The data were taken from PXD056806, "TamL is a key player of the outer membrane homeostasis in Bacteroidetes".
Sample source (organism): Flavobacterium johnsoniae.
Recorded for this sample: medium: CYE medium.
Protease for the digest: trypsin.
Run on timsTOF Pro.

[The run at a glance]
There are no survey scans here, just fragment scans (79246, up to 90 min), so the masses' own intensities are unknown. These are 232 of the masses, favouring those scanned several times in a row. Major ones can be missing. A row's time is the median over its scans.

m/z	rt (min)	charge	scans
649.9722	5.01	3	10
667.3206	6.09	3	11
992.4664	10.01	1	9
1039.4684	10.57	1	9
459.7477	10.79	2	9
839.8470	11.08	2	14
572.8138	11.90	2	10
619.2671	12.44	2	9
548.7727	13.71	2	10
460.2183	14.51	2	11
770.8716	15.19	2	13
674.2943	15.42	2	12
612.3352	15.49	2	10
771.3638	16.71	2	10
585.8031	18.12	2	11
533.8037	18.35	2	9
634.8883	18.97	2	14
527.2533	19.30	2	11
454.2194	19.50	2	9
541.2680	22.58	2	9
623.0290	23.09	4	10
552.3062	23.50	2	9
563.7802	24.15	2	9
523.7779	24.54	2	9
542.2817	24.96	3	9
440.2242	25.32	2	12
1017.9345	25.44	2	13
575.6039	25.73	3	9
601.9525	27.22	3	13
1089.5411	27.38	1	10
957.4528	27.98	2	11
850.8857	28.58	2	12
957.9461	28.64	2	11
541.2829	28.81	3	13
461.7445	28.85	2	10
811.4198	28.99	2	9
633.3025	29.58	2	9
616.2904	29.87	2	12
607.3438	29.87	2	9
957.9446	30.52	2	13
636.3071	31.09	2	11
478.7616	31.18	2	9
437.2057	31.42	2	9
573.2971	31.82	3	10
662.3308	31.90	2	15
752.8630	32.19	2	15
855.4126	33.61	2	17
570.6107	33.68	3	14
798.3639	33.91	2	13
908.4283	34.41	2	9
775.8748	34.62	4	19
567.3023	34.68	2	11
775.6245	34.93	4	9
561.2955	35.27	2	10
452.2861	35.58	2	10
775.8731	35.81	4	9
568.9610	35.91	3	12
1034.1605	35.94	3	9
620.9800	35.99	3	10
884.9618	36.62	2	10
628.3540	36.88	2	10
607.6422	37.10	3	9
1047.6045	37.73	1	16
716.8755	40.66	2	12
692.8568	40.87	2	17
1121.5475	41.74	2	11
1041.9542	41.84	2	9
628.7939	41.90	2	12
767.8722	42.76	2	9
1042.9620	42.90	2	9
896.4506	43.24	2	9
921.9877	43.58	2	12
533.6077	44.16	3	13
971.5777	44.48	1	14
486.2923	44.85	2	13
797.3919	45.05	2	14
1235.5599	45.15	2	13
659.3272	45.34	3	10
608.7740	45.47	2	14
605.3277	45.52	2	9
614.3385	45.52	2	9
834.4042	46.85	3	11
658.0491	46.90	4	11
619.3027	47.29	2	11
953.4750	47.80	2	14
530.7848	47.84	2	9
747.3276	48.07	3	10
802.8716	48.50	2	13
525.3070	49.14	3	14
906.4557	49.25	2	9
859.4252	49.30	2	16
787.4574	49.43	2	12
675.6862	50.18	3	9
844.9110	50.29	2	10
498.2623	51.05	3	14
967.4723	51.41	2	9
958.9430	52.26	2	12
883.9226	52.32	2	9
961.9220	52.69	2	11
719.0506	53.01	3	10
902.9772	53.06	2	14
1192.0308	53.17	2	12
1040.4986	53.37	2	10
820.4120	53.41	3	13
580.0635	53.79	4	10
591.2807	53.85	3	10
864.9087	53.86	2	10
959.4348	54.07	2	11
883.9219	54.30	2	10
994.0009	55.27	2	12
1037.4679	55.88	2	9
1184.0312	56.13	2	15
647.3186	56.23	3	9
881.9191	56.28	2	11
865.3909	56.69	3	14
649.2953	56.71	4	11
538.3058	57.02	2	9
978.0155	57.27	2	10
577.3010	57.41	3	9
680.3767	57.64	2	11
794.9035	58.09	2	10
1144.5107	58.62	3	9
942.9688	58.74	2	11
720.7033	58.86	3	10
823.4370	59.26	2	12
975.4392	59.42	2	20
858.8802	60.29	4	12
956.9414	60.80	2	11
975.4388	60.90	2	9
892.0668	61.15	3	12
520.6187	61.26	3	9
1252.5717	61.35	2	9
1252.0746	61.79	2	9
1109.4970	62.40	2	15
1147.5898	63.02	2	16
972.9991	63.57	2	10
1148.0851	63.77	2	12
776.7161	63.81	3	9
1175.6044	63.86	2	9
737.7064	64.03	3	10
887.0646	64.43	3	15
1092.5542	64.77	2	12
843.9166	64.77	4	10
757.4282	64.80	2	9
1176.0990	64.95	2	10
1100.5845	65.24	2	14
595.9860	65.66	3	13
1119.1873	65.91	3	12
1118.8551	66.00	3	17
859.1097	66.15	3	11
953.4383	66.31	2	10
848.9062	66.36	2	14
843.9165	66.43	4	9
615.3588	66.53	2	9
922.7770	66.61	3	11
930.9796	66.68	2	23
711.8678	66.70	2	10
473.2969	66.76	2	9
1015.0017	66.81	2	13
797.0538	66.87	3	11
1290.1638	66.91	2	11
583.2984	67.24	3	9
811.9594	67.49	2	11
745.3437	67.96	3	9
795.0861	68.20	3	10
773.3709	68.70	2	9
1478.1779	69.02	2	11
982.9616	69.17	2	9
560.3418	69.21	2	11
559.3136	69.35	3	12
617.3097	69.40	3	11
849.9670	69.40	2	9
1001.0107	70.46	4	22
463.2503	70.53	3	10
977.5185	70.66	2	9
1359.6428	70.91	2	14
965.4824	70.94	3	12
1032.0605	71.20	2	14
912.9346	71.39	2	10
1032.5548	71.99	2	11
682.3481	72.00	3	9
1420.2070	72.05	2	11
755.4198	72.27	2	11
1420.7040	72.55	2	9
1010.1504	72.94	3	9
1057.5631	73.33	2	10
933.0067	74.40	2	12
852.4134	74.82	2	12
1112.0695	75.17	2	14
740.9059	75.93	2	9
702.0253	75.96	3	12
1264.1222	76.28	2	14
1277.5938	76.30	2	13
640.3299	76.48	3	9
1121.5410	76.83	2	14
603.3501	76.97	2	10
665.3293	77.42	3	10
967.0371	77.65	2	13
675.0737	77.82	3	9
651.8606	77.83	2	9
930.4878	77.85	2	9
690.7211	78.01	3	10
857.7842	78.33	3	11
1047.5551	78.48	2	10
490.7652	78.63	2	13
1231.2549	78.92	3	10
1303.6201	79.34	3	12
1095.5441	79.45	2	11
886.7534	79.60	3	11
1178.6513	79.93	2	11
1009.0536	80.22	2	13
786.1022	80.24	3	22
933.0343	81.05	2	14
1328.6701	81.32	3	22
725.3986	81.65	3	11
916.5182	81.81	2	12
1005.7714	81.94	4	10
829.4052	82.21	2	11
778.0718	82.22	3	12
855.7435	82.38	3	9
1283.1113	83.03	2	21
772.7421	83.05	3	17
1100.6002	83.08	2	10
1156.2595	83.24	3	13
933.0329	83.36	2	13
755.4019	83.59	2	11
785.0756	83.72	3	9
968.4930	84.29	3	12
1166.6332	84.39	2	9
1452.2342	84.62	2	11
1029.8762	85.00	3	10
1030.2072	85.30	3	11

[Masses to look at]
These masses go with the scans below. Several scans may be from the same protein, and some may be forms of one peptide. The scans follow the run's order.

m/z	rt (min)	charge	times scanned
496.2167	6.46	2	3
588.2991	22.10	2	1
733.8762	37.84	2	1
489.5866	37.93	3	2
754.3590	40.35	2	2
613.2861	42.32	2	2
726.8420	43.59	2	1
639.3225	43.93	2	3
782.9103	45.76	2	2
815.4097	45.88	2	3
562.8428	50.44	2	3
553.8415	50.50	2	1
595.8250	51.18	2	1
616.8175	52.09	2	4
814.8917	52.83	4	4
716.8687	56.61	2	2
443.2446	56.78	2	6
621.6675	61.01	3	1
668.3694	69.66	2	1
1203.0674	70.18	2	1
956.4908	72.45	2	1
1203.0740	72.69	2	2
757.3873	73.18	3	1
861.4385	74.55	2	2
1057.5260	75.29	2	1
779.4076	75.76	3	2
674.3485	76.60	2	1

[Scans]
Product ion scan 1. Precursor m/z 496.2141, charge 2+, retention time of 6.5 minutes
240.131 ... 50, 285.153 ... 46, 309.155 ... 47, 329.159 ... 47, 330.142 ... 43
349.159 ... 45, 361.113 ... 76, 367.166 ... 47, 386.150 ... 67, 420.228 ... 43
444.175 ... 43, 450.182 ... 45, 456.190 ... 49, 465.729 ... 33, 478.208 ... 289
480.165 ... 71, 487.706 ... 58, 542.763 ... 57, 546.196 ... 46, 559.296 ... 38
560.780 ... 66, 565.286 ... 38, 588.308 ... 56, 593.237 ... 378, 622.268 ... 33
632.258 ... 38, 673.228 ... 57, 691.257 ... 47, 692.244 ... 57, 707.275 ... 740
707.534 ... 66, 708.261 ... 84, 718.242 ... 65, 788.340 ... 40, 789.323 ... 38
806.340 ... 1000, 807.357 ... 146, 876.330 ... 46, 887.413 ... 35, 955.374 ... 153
Assigned peaks: 285.153: b3, 329.159: y3-H2O, 330.142: y3-NH3, 361.113: internal NDM, 478.208: y4, 487.706: parent-NH3++, 593.237: y5, 707.275: y6, 788.340: y7-H2O, 789.323: y7-NH3, 806.340: y7
Likeliest peptide: GQVNDMGDR (99%)

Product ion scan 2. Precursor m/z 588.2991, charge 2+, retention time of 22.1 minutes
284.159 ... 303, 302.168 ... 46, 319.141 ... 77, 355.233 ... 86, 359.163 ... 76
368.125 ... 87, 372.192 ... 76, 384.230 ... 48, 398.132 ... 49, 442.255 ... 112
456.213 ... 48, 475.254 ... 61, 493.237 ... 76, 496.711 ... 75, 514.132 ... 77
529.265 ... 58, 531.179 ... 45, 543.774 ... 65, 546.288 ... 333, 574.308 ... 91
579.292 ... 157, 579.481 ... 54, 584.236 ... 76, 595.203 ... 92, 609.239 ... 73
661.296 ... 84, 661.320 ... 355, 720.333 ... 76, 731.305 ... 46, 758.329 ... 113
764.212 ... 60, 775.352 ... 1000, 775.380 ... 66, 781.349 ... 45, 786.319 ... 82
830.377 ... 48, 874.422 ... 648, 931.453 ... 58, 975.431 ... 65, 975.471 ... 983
Assigned peaks: 284.159: b3-H2O, 302.168: b3, 475.254: y4, 529.265: y5-NH3, 546.288: y5, 579.292: parent-H2O++, 661.320: y6, 758.329: y7-NH3, 775.352: y7, 874.422: y8, 975.471: y9
Likeliest peptide: SLTVNDANDVK (99%)

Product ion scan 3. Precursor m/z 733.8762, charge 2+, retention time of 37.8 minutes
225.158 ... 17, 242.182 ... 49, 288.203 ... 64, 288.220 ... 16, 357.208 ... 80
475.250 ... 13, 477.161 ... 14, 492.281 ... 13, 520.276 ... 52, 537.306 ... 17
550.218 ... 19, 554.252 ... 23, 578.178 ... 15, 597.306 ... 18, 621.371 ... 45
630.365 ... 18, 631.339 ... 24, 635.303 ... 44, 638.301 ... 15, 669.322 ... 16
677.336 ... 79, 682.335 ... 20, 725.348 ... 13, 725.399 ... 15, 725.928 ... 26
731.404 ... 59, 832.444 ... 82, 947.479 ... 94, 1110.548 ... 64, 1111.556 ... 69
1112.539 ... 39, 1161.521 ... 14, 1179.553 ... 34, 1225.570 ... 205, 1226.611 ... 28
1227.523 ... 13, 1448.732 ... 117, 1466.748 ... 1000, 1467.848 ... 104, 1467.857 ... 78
Assigned peaks: 225.158: b2-NH3, 288.203: y2, 492.281: a4, 520.276: b4, 635.303: b5, 677.336: y11++, 731.404: y6, 832.444: y7, 947.479: y8, 1110.548: y9, 1111.556: y9 13C, 1179.553: b10, 1225.570: y10, 1466.748: parent
Likeliest peptide: LKDYDTTNLDIR (99%)

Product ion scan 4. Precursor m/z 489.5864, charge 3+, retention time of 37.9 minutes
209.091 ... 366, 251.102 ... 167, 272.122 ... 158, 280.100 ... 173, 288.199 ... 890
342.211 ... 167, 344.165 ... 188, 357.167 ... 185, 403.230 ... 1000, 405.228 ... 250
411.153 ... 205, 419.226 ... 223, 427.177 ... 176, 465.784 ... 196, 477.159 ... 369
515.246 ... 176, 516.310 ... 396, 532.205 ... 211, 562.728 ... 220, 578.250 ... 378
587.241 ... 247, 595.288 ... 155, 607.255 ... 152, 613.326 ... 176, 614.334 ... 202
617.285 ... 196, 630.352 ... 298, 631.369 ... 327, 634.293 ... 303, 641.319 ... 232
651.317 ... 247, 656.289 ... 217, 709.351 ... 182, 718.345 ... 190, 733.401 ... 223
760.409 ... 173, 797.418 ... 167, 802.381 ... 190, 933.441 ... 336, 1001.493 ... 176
Assigned peaks: 288.199: y2, 403.230: y3, 516.310: y4, 613.326: y5-NH3, 617.285: b5-H2O, 630.352: y5, 718.345: b6-H2O, 933.441: b8-H2O
Likeliest peptide: LKDYDTTNLDIR (80%) / another sequence or form (20%)

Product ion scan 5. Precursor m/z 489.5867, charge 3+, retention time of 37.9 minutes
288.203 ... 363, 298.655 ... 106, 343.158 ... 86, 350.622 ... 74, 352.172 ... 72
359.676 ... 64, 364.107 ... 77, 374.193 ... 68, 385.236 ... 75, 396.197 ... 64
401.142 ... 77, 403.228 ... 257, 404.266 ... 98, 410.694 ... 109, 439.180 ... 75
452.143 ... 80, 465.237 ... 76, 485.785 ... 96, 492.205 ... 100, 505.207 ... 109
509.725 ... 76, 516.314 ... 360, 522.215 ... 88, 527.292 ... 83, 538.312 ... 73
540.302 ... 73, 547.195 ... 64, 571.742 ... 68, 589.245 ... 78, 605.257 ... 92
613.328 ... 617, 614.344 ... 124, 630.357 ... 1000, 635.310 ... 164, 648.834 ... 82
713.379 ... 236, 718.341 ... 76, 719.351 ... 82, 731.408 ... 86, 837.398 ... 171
Same neutral mass as scan 3, in a different charge state and at about the same time. Shared peaks include that scan's b5, y2 and y6.
Assigned peaks: 288.203: y2, 359.676: b6-H2O++, 403.228: y3, 410.694: b7-NH3++, 465.237: y8-H2O++, 516.314: y4, 522.215: internal KDYD, 613.328: y5-NH3, 630.357: y5, 635.310: b5, 718.341: b6-H2O, 731.408: y6, 837.398: b7
Likeliest peptide: LKDYDTTNLDIR (99%)

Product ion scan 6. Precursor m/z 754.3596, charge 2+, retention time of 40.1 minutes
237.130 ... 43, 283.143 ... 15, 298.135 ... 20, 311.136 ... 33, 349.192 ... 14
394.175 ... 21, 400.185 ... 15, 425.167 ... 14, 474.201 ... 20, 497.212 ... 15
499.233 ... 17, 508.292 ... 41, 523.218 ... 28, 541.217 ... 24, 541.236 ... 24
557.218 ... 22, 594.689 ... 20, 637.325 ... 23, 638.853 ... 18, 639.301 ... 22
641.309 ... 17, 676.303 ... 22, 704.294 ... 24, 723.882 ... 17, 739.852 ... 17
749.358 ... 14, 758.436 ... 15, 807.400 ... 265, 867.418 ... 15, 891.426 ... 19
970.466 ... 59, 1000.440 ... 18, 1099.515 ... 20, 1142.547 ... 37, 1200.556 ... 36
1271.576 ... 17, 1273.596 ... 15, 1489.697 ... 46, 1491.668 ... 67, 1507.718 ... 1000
Assigned peaks: 237.130: b2, 499.233: y8-NH3++, 508.292: y4, 637.325: y5, 641.309: b5, 749.358: y6-NH3, 867.418: y7, 1000.440: b8, 1142.547: y9, 1271.576: y10, 1507.718: parent
Likeliest peptide: HVEQFTEEGYLR (90%)

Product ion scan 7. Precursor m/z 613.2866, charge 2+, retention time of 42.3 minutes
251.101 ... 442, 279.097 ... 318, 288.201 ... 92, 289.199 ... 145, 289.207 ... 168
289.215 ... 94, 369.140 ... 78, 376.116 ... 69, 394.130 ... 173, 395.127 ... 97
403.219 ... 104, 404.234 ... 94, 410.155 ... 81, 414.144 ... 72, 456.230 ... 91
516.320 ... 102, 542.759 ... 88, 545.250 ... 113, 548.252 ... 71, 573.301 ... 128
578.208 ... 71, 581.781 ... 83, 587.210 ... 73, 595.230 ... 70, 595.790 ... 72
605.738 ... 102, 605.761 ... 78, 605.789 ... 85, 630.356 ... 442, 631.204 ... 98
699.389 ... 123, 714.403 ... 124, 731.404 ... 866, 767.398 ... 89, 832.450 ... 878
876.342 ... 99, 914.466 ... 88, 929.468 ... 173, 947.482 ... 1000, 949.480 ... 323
Compared with scan 3, the neutral mass is about 241.18 Da lighter. The peaks in common include that scan's y2, y6, y7 and y8. Moved by the same mass: that scan's b4 to 279.097 (b2 here), b5 to 394.130 (b3 here).
Assigned peaks: 251.101: a2, 279.097: b2, 288.201: y2, 376.116: b3-H2O, 394.130: b3, 516.320: y4, 578.208: b5-H2O, 630.356: y5, 731.404: y6, 832.450: y7, 929.468: y8-H2O, 947.482: y8
Likeliest peptide: DYDTTNLDIR (99%)

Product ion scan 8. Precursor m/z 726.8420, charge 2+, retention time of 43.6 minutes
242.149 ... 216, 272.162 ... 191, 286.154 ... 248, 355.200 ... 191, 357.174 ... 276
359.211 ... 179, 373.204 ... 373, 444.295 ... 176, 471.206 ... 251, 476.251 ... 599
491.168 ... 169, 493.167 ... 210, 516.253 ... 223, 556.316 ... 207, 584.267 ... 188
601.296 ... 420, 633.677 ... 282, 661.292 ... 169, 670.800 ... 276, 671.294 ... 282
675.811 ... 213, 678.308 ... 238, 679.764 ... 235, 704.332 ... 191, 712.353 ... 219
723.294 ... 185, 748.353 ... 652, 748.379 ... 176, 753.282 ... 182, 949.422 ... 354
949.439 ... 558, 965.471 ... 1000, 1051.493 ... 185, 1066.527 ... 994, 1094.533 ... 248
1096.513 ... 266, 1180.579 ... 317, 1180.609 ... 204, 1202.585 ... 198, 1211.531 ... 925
Assigned peaks: 242.149: b2, 357.174: b3, 584.267: y5-NH3, 601.296: y5, 661.292: y11-H2O++, 748.353: y6, 949.439: y8, 1096.513: y9, 1211.531: y10
Likeliest peptide: LQDFNSFENPNK (90%)

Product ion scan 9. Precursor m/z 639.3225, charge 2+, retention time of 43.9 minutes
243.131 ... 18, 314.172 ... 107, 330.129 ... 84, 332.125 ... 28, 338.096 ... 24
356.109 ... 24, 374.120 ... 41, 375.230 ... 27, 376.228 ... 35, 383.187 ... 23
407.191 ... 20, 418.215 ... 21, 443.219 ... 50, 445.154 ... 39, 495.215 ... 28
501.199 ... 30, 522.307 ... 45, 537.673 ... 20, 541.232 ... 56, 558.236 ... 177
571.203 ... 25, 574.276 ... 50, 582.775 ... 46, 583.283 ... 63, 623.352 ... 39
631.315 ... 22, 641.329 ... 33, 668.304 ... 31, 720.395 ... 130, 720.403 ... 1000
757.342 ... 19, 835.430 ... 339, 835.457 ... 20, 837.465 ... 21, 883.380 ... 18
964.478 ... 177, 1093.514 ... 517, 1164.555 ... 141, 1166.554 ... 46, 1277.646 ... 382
Assigned peaks: 314.172: b3, 330.129: internal AEE, 356.109: internal EED-H2O, 374.120: internal EED, 375.230: y3, 418.215: y7++, 443.219: b4, 445.154: internal AEED, 522.307: y4, 558.236: b5, 574.276: y10-NH3++, 582.775: y10++, 623.352: y5, 720.403: y6, 835.430: y7, 964.478: y8, 1093.514: y9, 1164.555: y10
Likeliest peptide: LAEEDPTFTVR (99%)

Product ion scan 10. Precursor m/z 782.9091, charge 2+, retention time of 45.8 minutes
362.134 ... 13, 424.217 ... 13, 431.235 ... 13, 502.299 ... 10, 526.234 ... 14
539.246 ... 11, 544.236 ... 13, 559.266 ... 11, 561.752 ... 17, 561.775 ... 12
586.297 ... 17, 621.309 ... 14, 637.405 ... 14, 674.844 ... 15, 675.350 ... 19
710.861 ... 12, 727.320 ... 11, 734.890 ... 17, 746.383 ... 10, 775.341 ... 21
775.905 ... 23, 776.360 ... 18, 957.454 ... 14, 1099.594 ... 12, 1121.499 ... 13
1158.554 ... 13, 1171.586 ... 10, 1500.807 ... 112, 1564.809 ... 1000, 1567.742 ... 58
Assigned peaks: 559.266: b5, 1121.499: b10, 1564.809: parent
Likeliest peptide: AM[Oxidation]RPSETFNAIIAK (60%) / another sequence or form (40%)

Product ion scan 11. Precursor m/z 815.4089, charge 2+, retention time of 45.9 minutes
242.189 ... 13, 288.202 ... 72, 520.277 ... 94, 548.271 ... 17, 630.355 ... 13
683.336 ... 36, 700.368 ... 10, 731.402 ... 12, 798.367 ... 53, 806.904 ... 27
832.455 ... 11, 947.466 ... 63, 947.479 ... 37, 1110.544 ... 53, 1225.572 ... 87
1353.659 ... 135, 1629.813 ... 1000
Against scan 5, the neutral mass is about 163.06 Da heavier. The peaks in common include that scan's y2, y5 and y6. Moved by the same mass: scan 5's b5 to 798.367 (b6 here).
Assigned peaks: 288.202: y2, 520.277: b4, 630.355: y5, 683.336: b5, 731.402: y6, 798.367: b6, 806.904: parent-NH3++, 832.455: y7, 947.479: y8, 1110.544: y9, 1225.572: y10, 1353.659: y11, 1629.813: parent
Likeliest peptide: YLKDYDTTNLDIR (99%)

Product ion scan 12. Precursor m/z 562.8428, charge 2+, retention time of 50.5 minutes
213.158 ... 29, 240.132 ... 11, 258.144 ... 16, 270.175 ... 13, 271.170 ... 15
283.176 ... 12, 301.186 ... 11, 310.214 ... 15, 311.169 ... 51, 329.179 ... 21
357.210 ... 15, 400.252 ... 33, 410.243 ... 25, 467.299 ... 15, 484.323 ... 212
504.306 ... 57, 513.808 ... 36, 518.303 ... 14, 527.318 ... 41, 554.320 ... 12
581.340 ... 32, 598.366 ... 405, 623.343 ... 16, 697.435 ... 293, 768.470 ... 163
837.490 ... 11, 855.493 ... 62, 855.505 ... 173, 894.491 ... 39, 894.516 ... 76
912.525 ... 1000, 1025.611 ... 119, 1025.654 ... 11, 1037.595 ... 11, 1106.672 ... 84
Assigned peaks: 213.158: b2, 240.132: internal LGS-H2O, 258.144: internal LGS, 310.214: internal PVL, 311.169: internal VNP, 329.179: internal LGSA, 357.210: b4, 410.243: b5-H2O, 467.299: y4-NH3, 484.323: y4, 504.306: y10-H2O++, 527.318: b6, 581.340: y5-NH3, 598.366: y5, 623.343: b7-H2O, 697.435: y6, 768.470: y7, 837.490: b9, 855.505: y8, 894.516: y9-H2O, 912.525: y9, 1025.611: y10
Likeliest peptide: VLGSAVNPVLR (99%)

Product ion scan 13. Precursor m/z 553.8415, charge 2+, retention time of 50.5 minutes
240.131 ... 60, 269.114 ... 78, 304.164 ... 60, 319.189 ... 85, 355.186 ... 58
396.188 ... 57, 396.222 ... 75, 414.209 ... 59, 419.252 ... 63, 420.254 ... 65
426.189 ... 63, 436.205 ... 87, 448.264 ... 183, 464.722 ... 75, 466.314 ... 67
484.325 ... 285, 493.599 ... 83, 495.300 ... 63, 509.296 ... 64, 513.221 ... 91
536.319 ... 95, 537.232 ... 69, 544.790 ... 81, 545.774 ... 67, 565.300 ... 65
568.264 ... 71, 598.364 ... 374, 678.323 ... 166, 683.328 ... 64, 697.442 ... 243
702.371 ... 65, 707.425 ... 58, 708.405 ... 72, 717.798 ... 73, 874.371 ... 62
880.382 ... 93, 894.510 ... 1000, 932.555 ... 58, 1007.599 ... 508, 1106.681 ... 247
Relative to scan 12, this peptide measures about 18.00 Da lighter. Shared peaks include that scan's y4, y5 and y6. Moved by the same mass: that scan's y9 to 894.510, y10 to 1007.599.
Assigned peaks: 419.252: y8++, 466.314: y4-H2O, 484.325: y4, 495.300: y10-H2O++, 598.364: y5, 697.442: y6, 894.510: y9, 932.555: b10, 1007.599: y10
Likeliest peptide: VLGS[Dehydrated]AVNPVLR (85%) / another sequence or form (15%)

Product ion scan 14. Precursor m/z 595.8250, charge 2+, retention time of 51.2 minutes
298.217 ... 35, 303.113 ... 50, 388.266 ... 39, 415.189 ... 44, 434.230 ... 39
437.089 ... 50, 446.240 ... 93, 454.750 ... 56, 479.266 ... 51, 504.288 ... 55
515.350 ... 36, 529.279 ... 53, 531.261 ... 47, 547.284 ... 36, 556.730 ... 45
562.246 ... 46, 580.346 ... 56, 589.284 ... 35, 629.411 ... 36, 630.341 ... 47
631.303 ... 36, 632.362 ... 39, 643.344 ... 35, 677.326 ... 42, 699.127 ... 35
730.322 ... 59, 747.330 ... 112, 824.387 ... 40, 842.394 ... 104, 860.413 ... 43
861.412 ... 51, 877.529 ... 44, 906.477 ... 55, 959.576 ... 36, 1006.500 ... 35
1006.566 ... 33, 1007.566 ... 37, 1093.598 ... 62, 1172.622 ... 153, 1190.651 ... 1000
Assigned peaks: 415.189: b4, 515.350: y5, 562.246: b5, 747.330: b7, 842.394: b8-H2O, 860.413: b8, 877.529: y8, 1006.566: y9, 1007.566: y9 13C, 1093.598: y10, 1190.651: parent
Likeliest peptide: PSETFNAIIAK (99%)

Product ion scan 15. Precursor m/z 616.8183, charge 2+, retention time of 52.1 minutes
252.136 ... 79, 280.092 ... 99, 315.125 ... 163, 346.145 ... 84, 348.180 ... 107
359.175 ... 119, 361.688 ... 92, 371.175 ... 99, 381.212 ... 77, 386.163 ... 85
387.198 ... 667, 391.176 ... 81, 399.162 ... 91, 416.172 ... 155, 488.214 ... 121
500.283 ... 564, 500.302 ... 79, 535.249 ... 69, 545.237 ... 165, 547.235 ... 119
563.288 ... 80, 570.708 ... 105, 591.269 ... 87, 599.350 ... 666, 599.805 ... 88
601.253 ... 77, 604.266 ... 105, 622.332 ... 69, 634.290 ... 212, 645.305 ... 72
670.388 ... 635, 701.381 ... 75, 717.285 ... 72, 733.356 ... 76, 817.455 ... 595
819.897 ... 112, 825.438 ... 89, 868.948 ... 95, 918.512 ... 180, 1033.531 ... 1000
Assigned peaks: 315.125: b3, 387.198: y3, 416.172: b4, 500.283: y4, 545.237: b5-H2O, 599.350: y5, 634.290: b6, 670.388: y6, 733.356: b7, 817.455: y7, 918.512: y8, 1033.531: y9
Likeliest peptide: AQDTFAVIPDR (99%)

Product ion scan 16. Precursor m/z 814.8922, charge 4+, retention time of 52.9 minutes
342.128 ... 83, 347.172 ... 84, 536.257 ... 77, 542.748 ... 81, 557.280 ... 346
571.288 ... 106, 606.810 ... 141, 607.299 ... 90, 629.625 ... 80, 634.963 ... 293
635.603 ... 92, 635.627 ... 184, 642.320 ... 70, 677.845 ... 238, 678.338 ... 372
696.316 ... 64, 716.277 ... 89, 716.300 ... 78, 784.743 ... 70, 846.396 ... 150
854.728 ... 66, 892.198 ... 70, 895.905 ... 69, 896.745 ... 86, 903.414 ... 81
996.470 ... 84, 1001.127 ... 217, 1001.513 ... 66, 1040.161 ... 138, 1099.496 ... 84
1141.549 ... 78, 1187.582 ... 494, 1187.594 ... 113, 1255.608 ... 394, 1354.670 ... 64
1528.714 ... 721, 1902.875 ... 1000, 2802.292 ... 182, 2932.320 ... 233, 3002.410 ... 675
Assigned peaks: 342.128: internal PED, 571.288: b11++, 634.963: y16+++, 677.845: b13++, 846.396: y14++, 896.745: y23+++, 903.414: y15++, 1001.127: y26+++, 1187.594: y10, 1255.608: b12, 1354.670: b13, 1528.714: y13, 1902.875: y16
Likeliest peptide: AAIAELQSHGYNVPNYPEDPQNDSEKEIK (90%)

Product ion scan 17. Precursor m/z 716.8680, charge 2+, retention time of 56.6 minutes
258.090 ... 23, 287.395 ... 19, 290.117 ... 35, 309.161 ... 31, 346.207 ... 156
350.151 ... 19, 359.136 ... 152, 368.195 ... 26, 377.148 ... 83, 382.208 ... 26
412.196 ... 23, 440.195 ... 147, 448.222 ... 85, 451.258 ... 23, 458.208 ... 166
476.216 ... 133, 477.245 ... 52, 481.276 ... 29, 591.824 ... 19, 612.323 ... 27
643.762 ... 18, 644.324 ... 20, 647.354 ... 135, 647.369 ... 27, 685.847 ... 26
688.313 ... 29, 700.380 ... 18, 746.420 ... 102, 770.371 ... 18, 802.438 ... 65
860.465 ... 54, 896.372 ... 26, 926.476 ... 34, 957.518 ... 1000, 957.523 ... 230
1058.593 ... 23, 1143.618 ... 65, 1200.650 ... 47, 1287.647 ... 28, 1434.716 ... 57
Assigned peaks: 290.117: b3, 346.207: y3, 359.136: b4-H2O, 368.195: internal PNVG, 377.148: b4, 448.222: a5, 458.208: b5-H2O, 476.216: b5, 477.245: y4, 481.276: internal PNVGL, 591.824: y12-H2O++, 647.354: y6, 746.420: y7, 860.465: y8, 957.518: y9, 1143.618: y11, 1200.650: y12
Likeliest peptide: TMGSVPNVGLMAQK (99%)

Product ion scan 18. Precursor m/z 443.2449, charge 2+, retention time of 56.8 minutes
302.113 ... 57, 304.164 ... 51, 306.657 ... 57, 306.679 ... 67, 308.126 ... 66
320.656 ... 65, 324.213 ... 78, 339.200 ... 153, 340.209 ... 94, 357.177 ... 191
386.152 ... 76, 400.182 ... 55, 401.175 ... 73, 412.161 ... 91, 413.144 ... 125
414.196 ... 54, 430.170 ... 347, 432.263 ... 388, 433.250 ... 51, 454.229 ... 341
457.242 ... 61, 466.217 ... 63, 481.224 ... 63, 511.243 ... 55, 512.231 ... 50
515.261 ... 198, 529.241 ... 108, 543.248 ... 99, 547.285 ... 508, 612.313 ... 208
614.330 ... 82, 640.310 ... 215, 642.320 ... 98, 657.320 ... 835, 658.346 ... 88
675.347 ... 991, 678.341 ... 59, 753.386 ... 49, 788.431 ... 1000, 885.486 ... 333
Assigned peaks: 302.113: internal DW, 339.200: b3, 357.177: internal IQD, 430.170: internal QDW, 432.263: y3, 454.229: b4, 529.241: internal QDWV, 547.285: y4, 612.313: a5, 640.310: b5, 675.347: y5, 788.431: y6, 885.486: parent
Likeliest peptide: PIQDWVK (98%)

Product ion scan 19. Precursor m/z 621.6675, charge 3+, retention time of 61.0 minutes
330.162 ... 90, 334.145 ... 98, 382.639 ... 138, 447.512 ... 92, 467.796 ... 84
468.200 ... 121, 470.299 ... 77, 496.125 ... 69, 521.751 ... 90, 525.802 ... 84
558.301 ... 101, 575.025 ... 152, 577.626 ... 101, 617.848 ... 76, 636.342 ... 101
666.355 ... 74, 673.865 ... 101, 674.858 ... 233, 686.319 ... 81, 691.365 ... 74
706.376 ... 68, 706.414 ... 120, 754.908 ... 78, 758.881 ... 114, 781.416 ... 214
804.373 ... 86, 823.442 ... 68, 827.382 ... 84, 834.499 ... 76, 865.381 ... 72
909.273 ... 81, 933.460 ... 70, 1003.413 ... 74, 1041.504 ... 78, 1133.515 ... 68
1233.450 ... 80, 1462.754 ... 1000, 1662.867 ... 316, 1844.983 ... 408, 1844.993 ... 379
Assigned peaks: 470.299: internal VKIE, 674.858: y12++, 706.414: y6, 781.416: y14++, 834.499: y7, 1462.754: y13, 1662.867: y15
Likeliest peptide: SLTVNDANDVKIEFVAK (90%)

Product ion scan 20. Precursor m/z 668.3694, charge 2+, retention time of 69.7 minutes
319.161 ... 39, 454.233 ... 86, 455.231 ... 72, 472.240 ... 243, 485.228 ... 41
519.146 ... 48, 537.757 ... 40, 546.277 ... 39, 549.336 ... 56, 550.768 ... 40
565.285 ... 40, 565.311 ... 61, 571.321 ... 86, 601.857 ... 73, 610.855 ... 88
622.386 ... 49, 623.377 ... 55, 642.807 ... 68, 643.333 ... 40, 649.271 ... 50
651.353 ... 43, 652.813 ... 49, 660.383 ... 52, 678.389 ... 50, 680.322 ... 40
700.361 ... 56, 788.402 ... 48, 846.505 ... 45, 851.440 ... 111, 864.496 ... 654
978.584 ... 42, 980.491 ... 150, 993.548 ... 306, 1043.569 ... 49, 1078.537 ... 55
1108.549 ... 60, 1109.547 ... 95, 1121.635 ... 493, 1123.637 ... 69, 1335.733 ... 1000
Assigned peaks: 454.233: b4-H2O, 472.240: b4, 549.336: y5, 571.321: internal PFAALA, 610.855: y11++, 864.496: y8, 993.548: y9, 1121.635: y10, 1335.733: parent
Likeliest peptide: DVKEPFAALAFK (90%)

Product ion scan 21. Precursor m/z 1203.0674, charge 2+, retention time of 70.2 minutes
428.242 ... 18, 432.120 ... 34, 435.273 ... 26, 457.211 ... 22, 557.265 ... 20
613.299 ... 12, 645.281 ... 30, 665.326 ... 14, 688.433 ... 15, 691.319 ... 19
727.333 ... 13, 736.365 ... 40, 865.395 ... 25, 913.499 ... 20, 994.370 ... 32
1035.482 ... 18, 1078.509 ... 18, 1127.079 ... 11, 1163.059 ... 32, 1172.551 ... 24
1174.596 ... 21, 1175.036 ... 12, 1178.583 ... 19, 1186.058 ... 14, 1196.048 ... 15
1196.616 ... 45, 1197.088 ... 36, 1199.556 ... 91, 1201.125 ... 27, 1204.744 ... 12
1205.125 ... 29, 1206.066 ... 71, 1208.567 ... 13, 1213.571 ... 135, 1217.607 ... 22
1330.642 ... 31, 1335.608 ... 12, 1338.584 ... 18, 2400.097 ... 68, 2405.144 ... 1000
Assigned peaks: 435.273: y3, 613.299: b6, 665.326: y5, 727.333: b7, 736.365: y6, 865.395: y7, 1078.509: y9, 1199.556: b11, 1335.608: y11
Likeliest peptide: VVDQNGNVLMEQNVEAN[Deamidated]DIFR (85%) / another sequence or form (15%)

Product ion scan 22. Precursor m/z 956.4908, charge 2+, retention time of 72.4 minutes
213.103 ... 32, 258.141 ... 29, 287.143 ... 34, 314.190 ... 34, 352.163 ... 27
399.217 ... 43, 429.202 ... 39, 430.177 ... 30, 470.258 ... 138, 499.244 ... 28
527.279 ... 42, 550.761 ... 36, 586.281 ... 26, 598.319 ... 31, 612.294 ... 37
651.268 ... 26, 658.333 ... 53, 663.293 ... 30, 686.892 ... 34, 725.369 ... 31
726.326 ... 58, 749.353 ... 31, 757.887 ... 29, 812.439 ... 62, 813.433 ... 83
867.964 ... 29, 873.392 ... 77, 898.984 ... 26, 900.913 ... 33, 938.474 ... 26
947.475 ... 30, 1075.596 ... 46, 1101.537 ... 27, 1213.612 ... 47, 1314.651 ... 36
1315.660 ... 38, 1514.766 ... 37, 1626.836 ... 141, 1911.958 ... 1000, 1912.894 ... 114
Assigned peaks: 258.141: a3, 399.217: b4, 470.258: b5, 527.279: b6, 550.761: y9++, 598.319: b7, 612.294: y5, 726.326: y6, 812.439: b9, 873.392: y7, 898.984: y17++, 947.475: parent-H2O++, 1213.612: y10, 1314.651: y11, 1315.660: y11 13C, 1626.836: y15, 1911.958: parent
Likeliest peptide: DAVLAGATLNIFNNHADR (99%)

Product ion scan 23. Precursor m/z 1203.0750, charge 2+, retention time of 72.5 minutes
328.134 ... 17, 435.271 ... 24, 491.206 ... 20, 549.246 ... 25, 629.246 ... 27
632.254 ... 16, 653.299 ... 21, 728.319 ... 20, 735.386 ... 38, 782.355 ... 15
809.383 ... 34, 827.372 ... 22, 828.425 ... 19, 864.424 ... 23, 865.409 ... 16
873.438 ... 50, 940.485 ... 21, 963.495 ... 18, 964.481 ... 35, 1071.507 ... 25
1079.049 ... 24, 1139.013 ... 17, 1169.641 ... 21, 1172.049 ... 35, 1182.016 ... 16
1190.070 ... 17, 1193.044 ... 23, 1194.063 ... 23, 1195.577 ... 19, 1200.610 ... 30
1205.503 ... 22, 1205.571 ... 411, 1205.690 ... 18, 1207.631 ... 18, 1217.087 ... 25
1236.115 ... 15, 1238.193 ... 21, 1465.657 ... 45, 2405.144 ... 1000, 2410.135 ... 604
Assigned peaks: 435.271: y3, 728.319: b7, 735.386: y6, 809.383: b8-H2O, 864.424: y7, 940.485: b9, 963.495: y8, 1071.507: b10, 1194.063: parent-H2O++, 1205.571: y10, 1465.657: y12, 2405.144: parent
Likeliest peptide: VVDQN[Deamidated]GNVLMEQNVEANDIFR (55%) / VVDQNGN[Deamidated]VLMEQNVEANDIFR (20%) / VVDQ[Deamidated]NGNVLMEQNVEANDIFR (10%)

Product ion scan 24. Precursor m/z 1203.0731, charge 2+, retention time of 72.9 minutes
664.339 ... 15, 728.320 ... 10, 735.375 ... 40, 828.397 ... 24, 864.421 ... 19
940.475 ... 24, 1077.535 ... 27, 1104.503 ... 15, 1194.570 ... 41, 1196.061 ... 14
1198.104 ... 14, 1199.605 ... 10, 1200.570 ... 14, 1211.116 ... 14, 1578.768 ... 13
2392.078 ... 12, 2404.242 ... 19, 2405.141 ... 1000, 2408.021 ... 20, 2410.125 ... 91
Assigned peaks: 664.339: y5, 728.320: b7, 735.375: y6, 864.421: y7, 940.475: b9, 1077.535: y9, 1194.570: parent-NH3++, 1200.570: b11, 1578.768: y13, 2405.141: parent
Likeliest peptide: VVDQN[Deamidated]GNVLMEQNVEANDIFR (60%) / VVDQNGN[Deamidated]VLMEQNVEANDIFR (15%) / VVDQ[Deamidated]NGNVLMEQNVEANDIFR (10%) / another sequence or form (15%)

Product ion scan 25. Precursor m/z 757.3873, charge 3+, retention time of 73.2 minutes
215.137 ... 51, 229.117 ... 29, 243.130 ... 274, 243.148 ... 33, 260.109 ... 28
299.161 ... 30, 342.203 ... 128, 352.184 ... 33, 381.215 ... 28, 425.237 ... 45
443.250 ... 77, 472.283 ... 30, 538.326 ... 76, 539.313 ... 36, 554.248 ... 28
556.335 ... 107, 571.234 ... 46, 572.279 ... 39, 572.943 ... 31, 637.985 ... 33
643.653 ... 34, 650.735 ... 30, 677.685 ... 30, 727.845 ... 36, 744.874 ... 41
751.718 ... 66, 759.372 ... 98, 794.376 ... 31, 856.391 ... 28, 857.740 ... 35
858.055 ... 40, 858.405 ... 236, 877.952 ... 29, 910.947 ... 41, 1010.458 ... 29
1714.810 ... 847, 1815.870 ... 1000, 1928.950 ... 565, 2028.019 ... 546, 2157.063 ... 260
Assigned peaks: 215.137: a2, 229.117: internal EV, 342.203: b3, 443.250: internal EVIT, 538.326: b5-H2O, 556.335: b5, 643.653: y17+++, 751.718: parent-NH3+++, 1714.810: y15, 1815.870: y16, 1928.950: y17, 2028.019: y18, 2157.063: y19
Likeliest peptide: IEVITPEENMGDIVGDLNRR (90%)

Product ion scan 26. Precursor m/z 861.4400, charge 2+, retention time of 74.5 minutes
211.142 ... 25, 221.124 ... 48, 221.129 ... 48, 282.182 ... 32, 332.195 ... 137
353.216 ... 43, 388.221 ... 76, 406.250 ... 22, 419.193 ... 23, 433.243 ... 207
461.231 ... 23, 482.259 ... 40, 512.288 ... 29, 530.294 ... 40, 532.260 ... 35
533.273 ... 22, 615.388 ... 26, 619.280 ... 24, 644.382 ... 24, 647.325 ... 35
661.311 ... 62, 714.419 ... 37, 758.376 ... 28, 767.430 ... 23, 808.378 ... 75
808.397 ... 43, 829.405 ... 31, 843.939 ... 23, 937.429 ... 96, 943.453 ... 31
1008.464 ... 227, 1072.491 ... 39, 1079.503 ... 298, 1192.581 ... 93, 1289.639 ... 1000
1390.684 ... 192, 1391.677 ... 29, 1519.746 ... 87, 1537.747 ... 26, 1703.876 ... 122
Assigned peaks: 211.142: internal PI, 282.182: internal PIA, 332.195: b3, 353.216: internal PIAA, 419.193: internal AAEF, 433.243: b4, 461.231: y4, 482.259: internal PIAAE, 512.288: b5-H2O, 530.294: b5, 661.311: y6, 714.419: b7, 808.378: y7, 937.429: y8, 1008.464: y9, 1079.503: y10, 1192.581: y11, 1289.639: y12, 1390.684: y13, 1391.677: y13 13C, 1519.746: y14-H2O, 1537.747: y14
Likeliest peptide: AIFTPIAAEFEANEAK (99%)

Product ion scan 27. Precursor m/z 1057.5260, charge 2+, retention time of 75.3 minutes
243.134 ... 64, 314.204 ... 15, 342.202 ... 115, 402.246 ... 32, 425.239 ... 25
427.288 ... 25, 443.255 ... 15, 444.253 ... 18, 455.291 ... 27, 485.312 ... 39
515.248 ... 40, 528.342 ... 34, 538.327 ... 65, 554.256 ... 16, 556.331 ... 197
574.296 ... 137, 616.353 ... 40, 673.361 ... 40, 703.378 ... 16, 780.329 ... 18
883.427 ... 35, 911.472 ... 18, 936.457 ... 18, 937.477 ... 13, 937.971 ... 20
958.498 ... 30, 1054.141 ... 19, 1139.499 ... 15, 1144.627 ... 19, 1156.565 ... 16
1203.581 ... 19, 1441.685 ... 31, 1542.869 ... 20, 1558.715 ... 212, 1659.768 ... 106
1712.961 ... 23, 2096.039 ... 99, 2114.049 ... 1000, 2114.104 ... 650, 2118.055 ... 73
Against scan 25, this peptide measures about 156.10 Da lighter. The peaks in common include scan 25's b3 and b5. Moved by the same mass: scan 25's y15 to 1558.715 (y14 here), y16 to 1659.768 (y15 here).
Assigned peaks: 243.134: b2, 314.204: a3, 342.202: b3, 402.246: y3, 455.291: b4, 528.342: a5, 538.327: b5-H2O, 556.331: b5, 574.296: y5, 673.361: y6, 911.472: b8, 936.457: y17++, 958.498: y9, 1156.565: b10, 1203.581: y11, 1441.685: b13, 1558.715: y14, 1659.768: y15, 2114.049: parent
Likeliest peptide: IEVITPEENMGDIVGDLNR (99%)

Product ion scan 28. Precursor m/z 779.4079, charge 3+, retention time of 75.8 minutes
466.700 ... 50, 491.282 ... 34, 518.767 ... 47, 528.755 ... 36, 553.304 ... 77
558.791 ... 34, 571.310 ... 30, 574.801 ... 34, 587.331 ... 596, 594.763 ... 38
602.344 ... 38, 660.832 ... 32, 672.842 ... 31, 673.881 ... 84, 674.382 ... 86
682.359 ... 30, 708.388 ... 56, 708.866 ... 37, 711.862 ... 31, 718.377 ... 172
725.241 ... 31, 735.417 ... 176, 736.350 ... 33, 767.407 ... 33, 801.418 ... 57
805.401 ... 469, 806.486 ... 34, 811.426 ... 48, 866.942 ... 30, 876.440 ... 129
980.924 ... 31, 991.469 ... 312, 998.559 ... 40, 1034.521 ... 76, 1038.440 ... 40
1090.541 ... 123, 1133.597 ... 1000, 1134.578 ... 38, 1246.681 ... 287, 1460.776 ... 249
Assigned peaks: 558.791: b11-NH3++, 587.331: y5, 718.377: y6, 735.417: b7, 801.418: y15++, 805.401: y7, 866.942: b17-NH3++, 876.440: y8, 991.469: y9, 1034.521: b10, 1090.541: y10, 1133.597: b11, 1246.681: b12, 1460.776: b14
Likeliest peptide: GITNLHVPSDVIVDASMPAMIR (90%)

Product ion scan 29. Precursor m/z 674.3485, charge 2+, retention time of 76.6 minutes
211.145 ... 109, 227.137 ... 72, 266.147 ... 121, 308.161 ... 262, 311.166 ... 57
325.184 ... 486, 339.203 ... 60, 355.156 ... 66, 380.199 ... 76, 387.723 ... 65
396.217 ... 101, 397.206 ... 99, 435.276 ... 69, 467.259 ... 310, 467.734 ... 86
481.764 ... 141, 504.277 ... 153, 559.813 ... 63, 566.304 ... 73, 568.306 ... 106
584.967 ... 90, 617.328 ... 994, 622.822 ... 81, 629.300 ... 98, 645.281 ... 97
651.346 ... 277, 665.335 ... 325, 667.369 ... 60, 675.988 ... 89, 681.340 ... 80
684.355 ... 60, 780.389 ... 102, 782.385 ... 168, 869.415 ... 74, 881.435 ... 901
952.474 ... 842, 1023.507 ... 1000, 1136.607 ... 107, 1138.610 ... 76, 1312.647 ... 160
Assigned peaks: 211.145: internal PI, 308.161: b3-NH3, 325.184: b3, 396.217: b4, 467.259: b5, 467.734: y8-H2O++, 504.277: y4, 568.306: b6, 617.328: y11++, 651.346: y5, 665.335: parent-H2O++, 780.389: y6, 881.435: y7, 952.474: y8, 1023.507: y9, 1136.607: y10
Likeliest peptide: NPIAATEFTLDR (99%)

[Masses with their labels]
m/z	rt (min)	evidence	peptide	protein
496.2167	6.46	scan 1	GQVNDMGDR	fusA
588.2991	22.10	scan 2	SLTVNDANDVK	Isocitrate dehydrogenase [NADP] (A5FHV4)
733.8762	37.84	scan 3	LKDYDTTNLDIR	Isocitrate dehydrogenase [NADP] (A5FHV4)
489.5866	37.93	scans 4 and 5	LKDYDTTNLDIR	Isocitrate dehydrogenase [NADP] (A5FHV4)
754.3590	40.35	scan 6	HVEQFTEEGYLR	Isocitrate dehydrogenase [NADP] (A5FHV4)
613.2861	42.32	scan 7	DYDTTNLDIR	Isocitrate dehydrogenase [NADP] (A5FHV4)
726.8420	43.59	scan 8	LQDFNSFENPNK	non-reducing end alpha-L-arabinofuranosidase (A5FKX4)
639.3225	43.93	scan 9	LAEEDPTFTVR	fusA
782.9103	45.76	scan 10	AM[Oxidation]RPSETFNAIIAK (uncertain)	Isocitrate dehydrogenase [NADP] (A5FHV4), if the peptide is right
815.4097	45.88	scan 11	YLKDYDTTNLDIR	Isocitrate dehydrogenase [NADP] (A5FHV4)
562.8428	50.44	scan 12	VLGSAVNPVLR	Isocitrate dehydrogenase [NADP] (A5FHV4)
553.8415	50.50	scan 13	VLGS[Dehydrated]AVNPVLR	Isocitrate dehydrogenase [NADP] (A5FHV4)
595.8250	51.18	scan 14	PSETFNAIIAK	Isocitrate dehydrogenase [NADP] (A5FHV4)
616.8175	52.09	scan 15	AQDTFAVIPDR	Isocitrate dehydrogenase [NADP] (A5FHV4)
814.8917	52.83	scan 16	AAIAELQSHGYNVPNYPEDPQNDSEKEIK	Isocitrate dehydrogenase [NADP] (A5FHV4)
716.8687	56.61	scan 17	TMGSVPNVGLMAQK	Isocitrate dehydrogenase [NADP] (A5FHV4)
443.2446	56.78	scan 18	PIQDWVK	Isocitrate dehydrogenase [NADP] (A5FHV4)
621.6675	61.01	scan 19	SLTVNDANDVKIEFVAK	Isocitrate dehydrogenase [NADP] (A5FHV4)
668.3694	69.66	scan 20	DVKEPFAALAFK	fusA
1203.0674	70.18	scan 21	VVDQNGNVLMEQNVEAN[Deamidated]DIFR	Isocitrate dehydrogenase [NADP] (A5FHV4)
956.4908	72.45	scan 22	DAVLAGATLNIFNNHADR	non-reducing end alpha-L-arabinofuranosidase (A5FKX4)
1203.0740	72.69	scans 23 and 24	VVDQN[Deamidated]GNVLMEQNVEANDIFR (site uncertain)	Isocitrate dehydrogenase [NADP] (A5FHV4)
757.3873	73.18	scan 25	IEVITPEENMGDIVGDLNRR	fusA
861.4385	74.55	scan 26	AIFTPIAAEFEANEAK	Isocitrate dehydrogenase [NADP] (A5FHV4)
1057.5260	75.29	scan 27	IEVITPEENMGDIVGDLNR	fusA
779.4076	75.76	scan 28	GITNLHVPSDVIVDASMPAMIR	Isocitrate dehydrogenase [NADP] (A5FHV4)
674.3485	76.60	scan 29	NPIAATEFTLDR	Isocitrate dehydrogenase [NADP] (A5FHV4)

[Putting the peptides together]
- Scans 1, 9, 20, 25 and 27: 5 peptides of Elongation factor G (fusA, A0A1M5L9A9). These scans cover residues 323-334, 449-459, 631-650 and 652-660 of its 718 residues.
- Scans 2, 3, 5, 6, 7, 11, 12, 13, 14, 15, 16, 17, 18, 19, 21, 23, 24, 26, 28 and 29: 16 peptides of Isocitrate dehydrogenase [NADP] (Fjoh_2181, A5FHV4). These scans cover residues 96-124, 130-140, 188-204, 336-357, 369-379, 402-415, 436-456, 464-470, 504-516, 519-530, 588-599, 681-696 and 728-738 of its 740 residues. Scans 4 and 10 may belong here too.
- Scans 8 and 22: 2 peptides of non-reducing end alpha-L-arabinofuranosidase (Fjoh_1118, A5FKX4). These scans cover residues 342-359 and 472-483 of its 514 residues.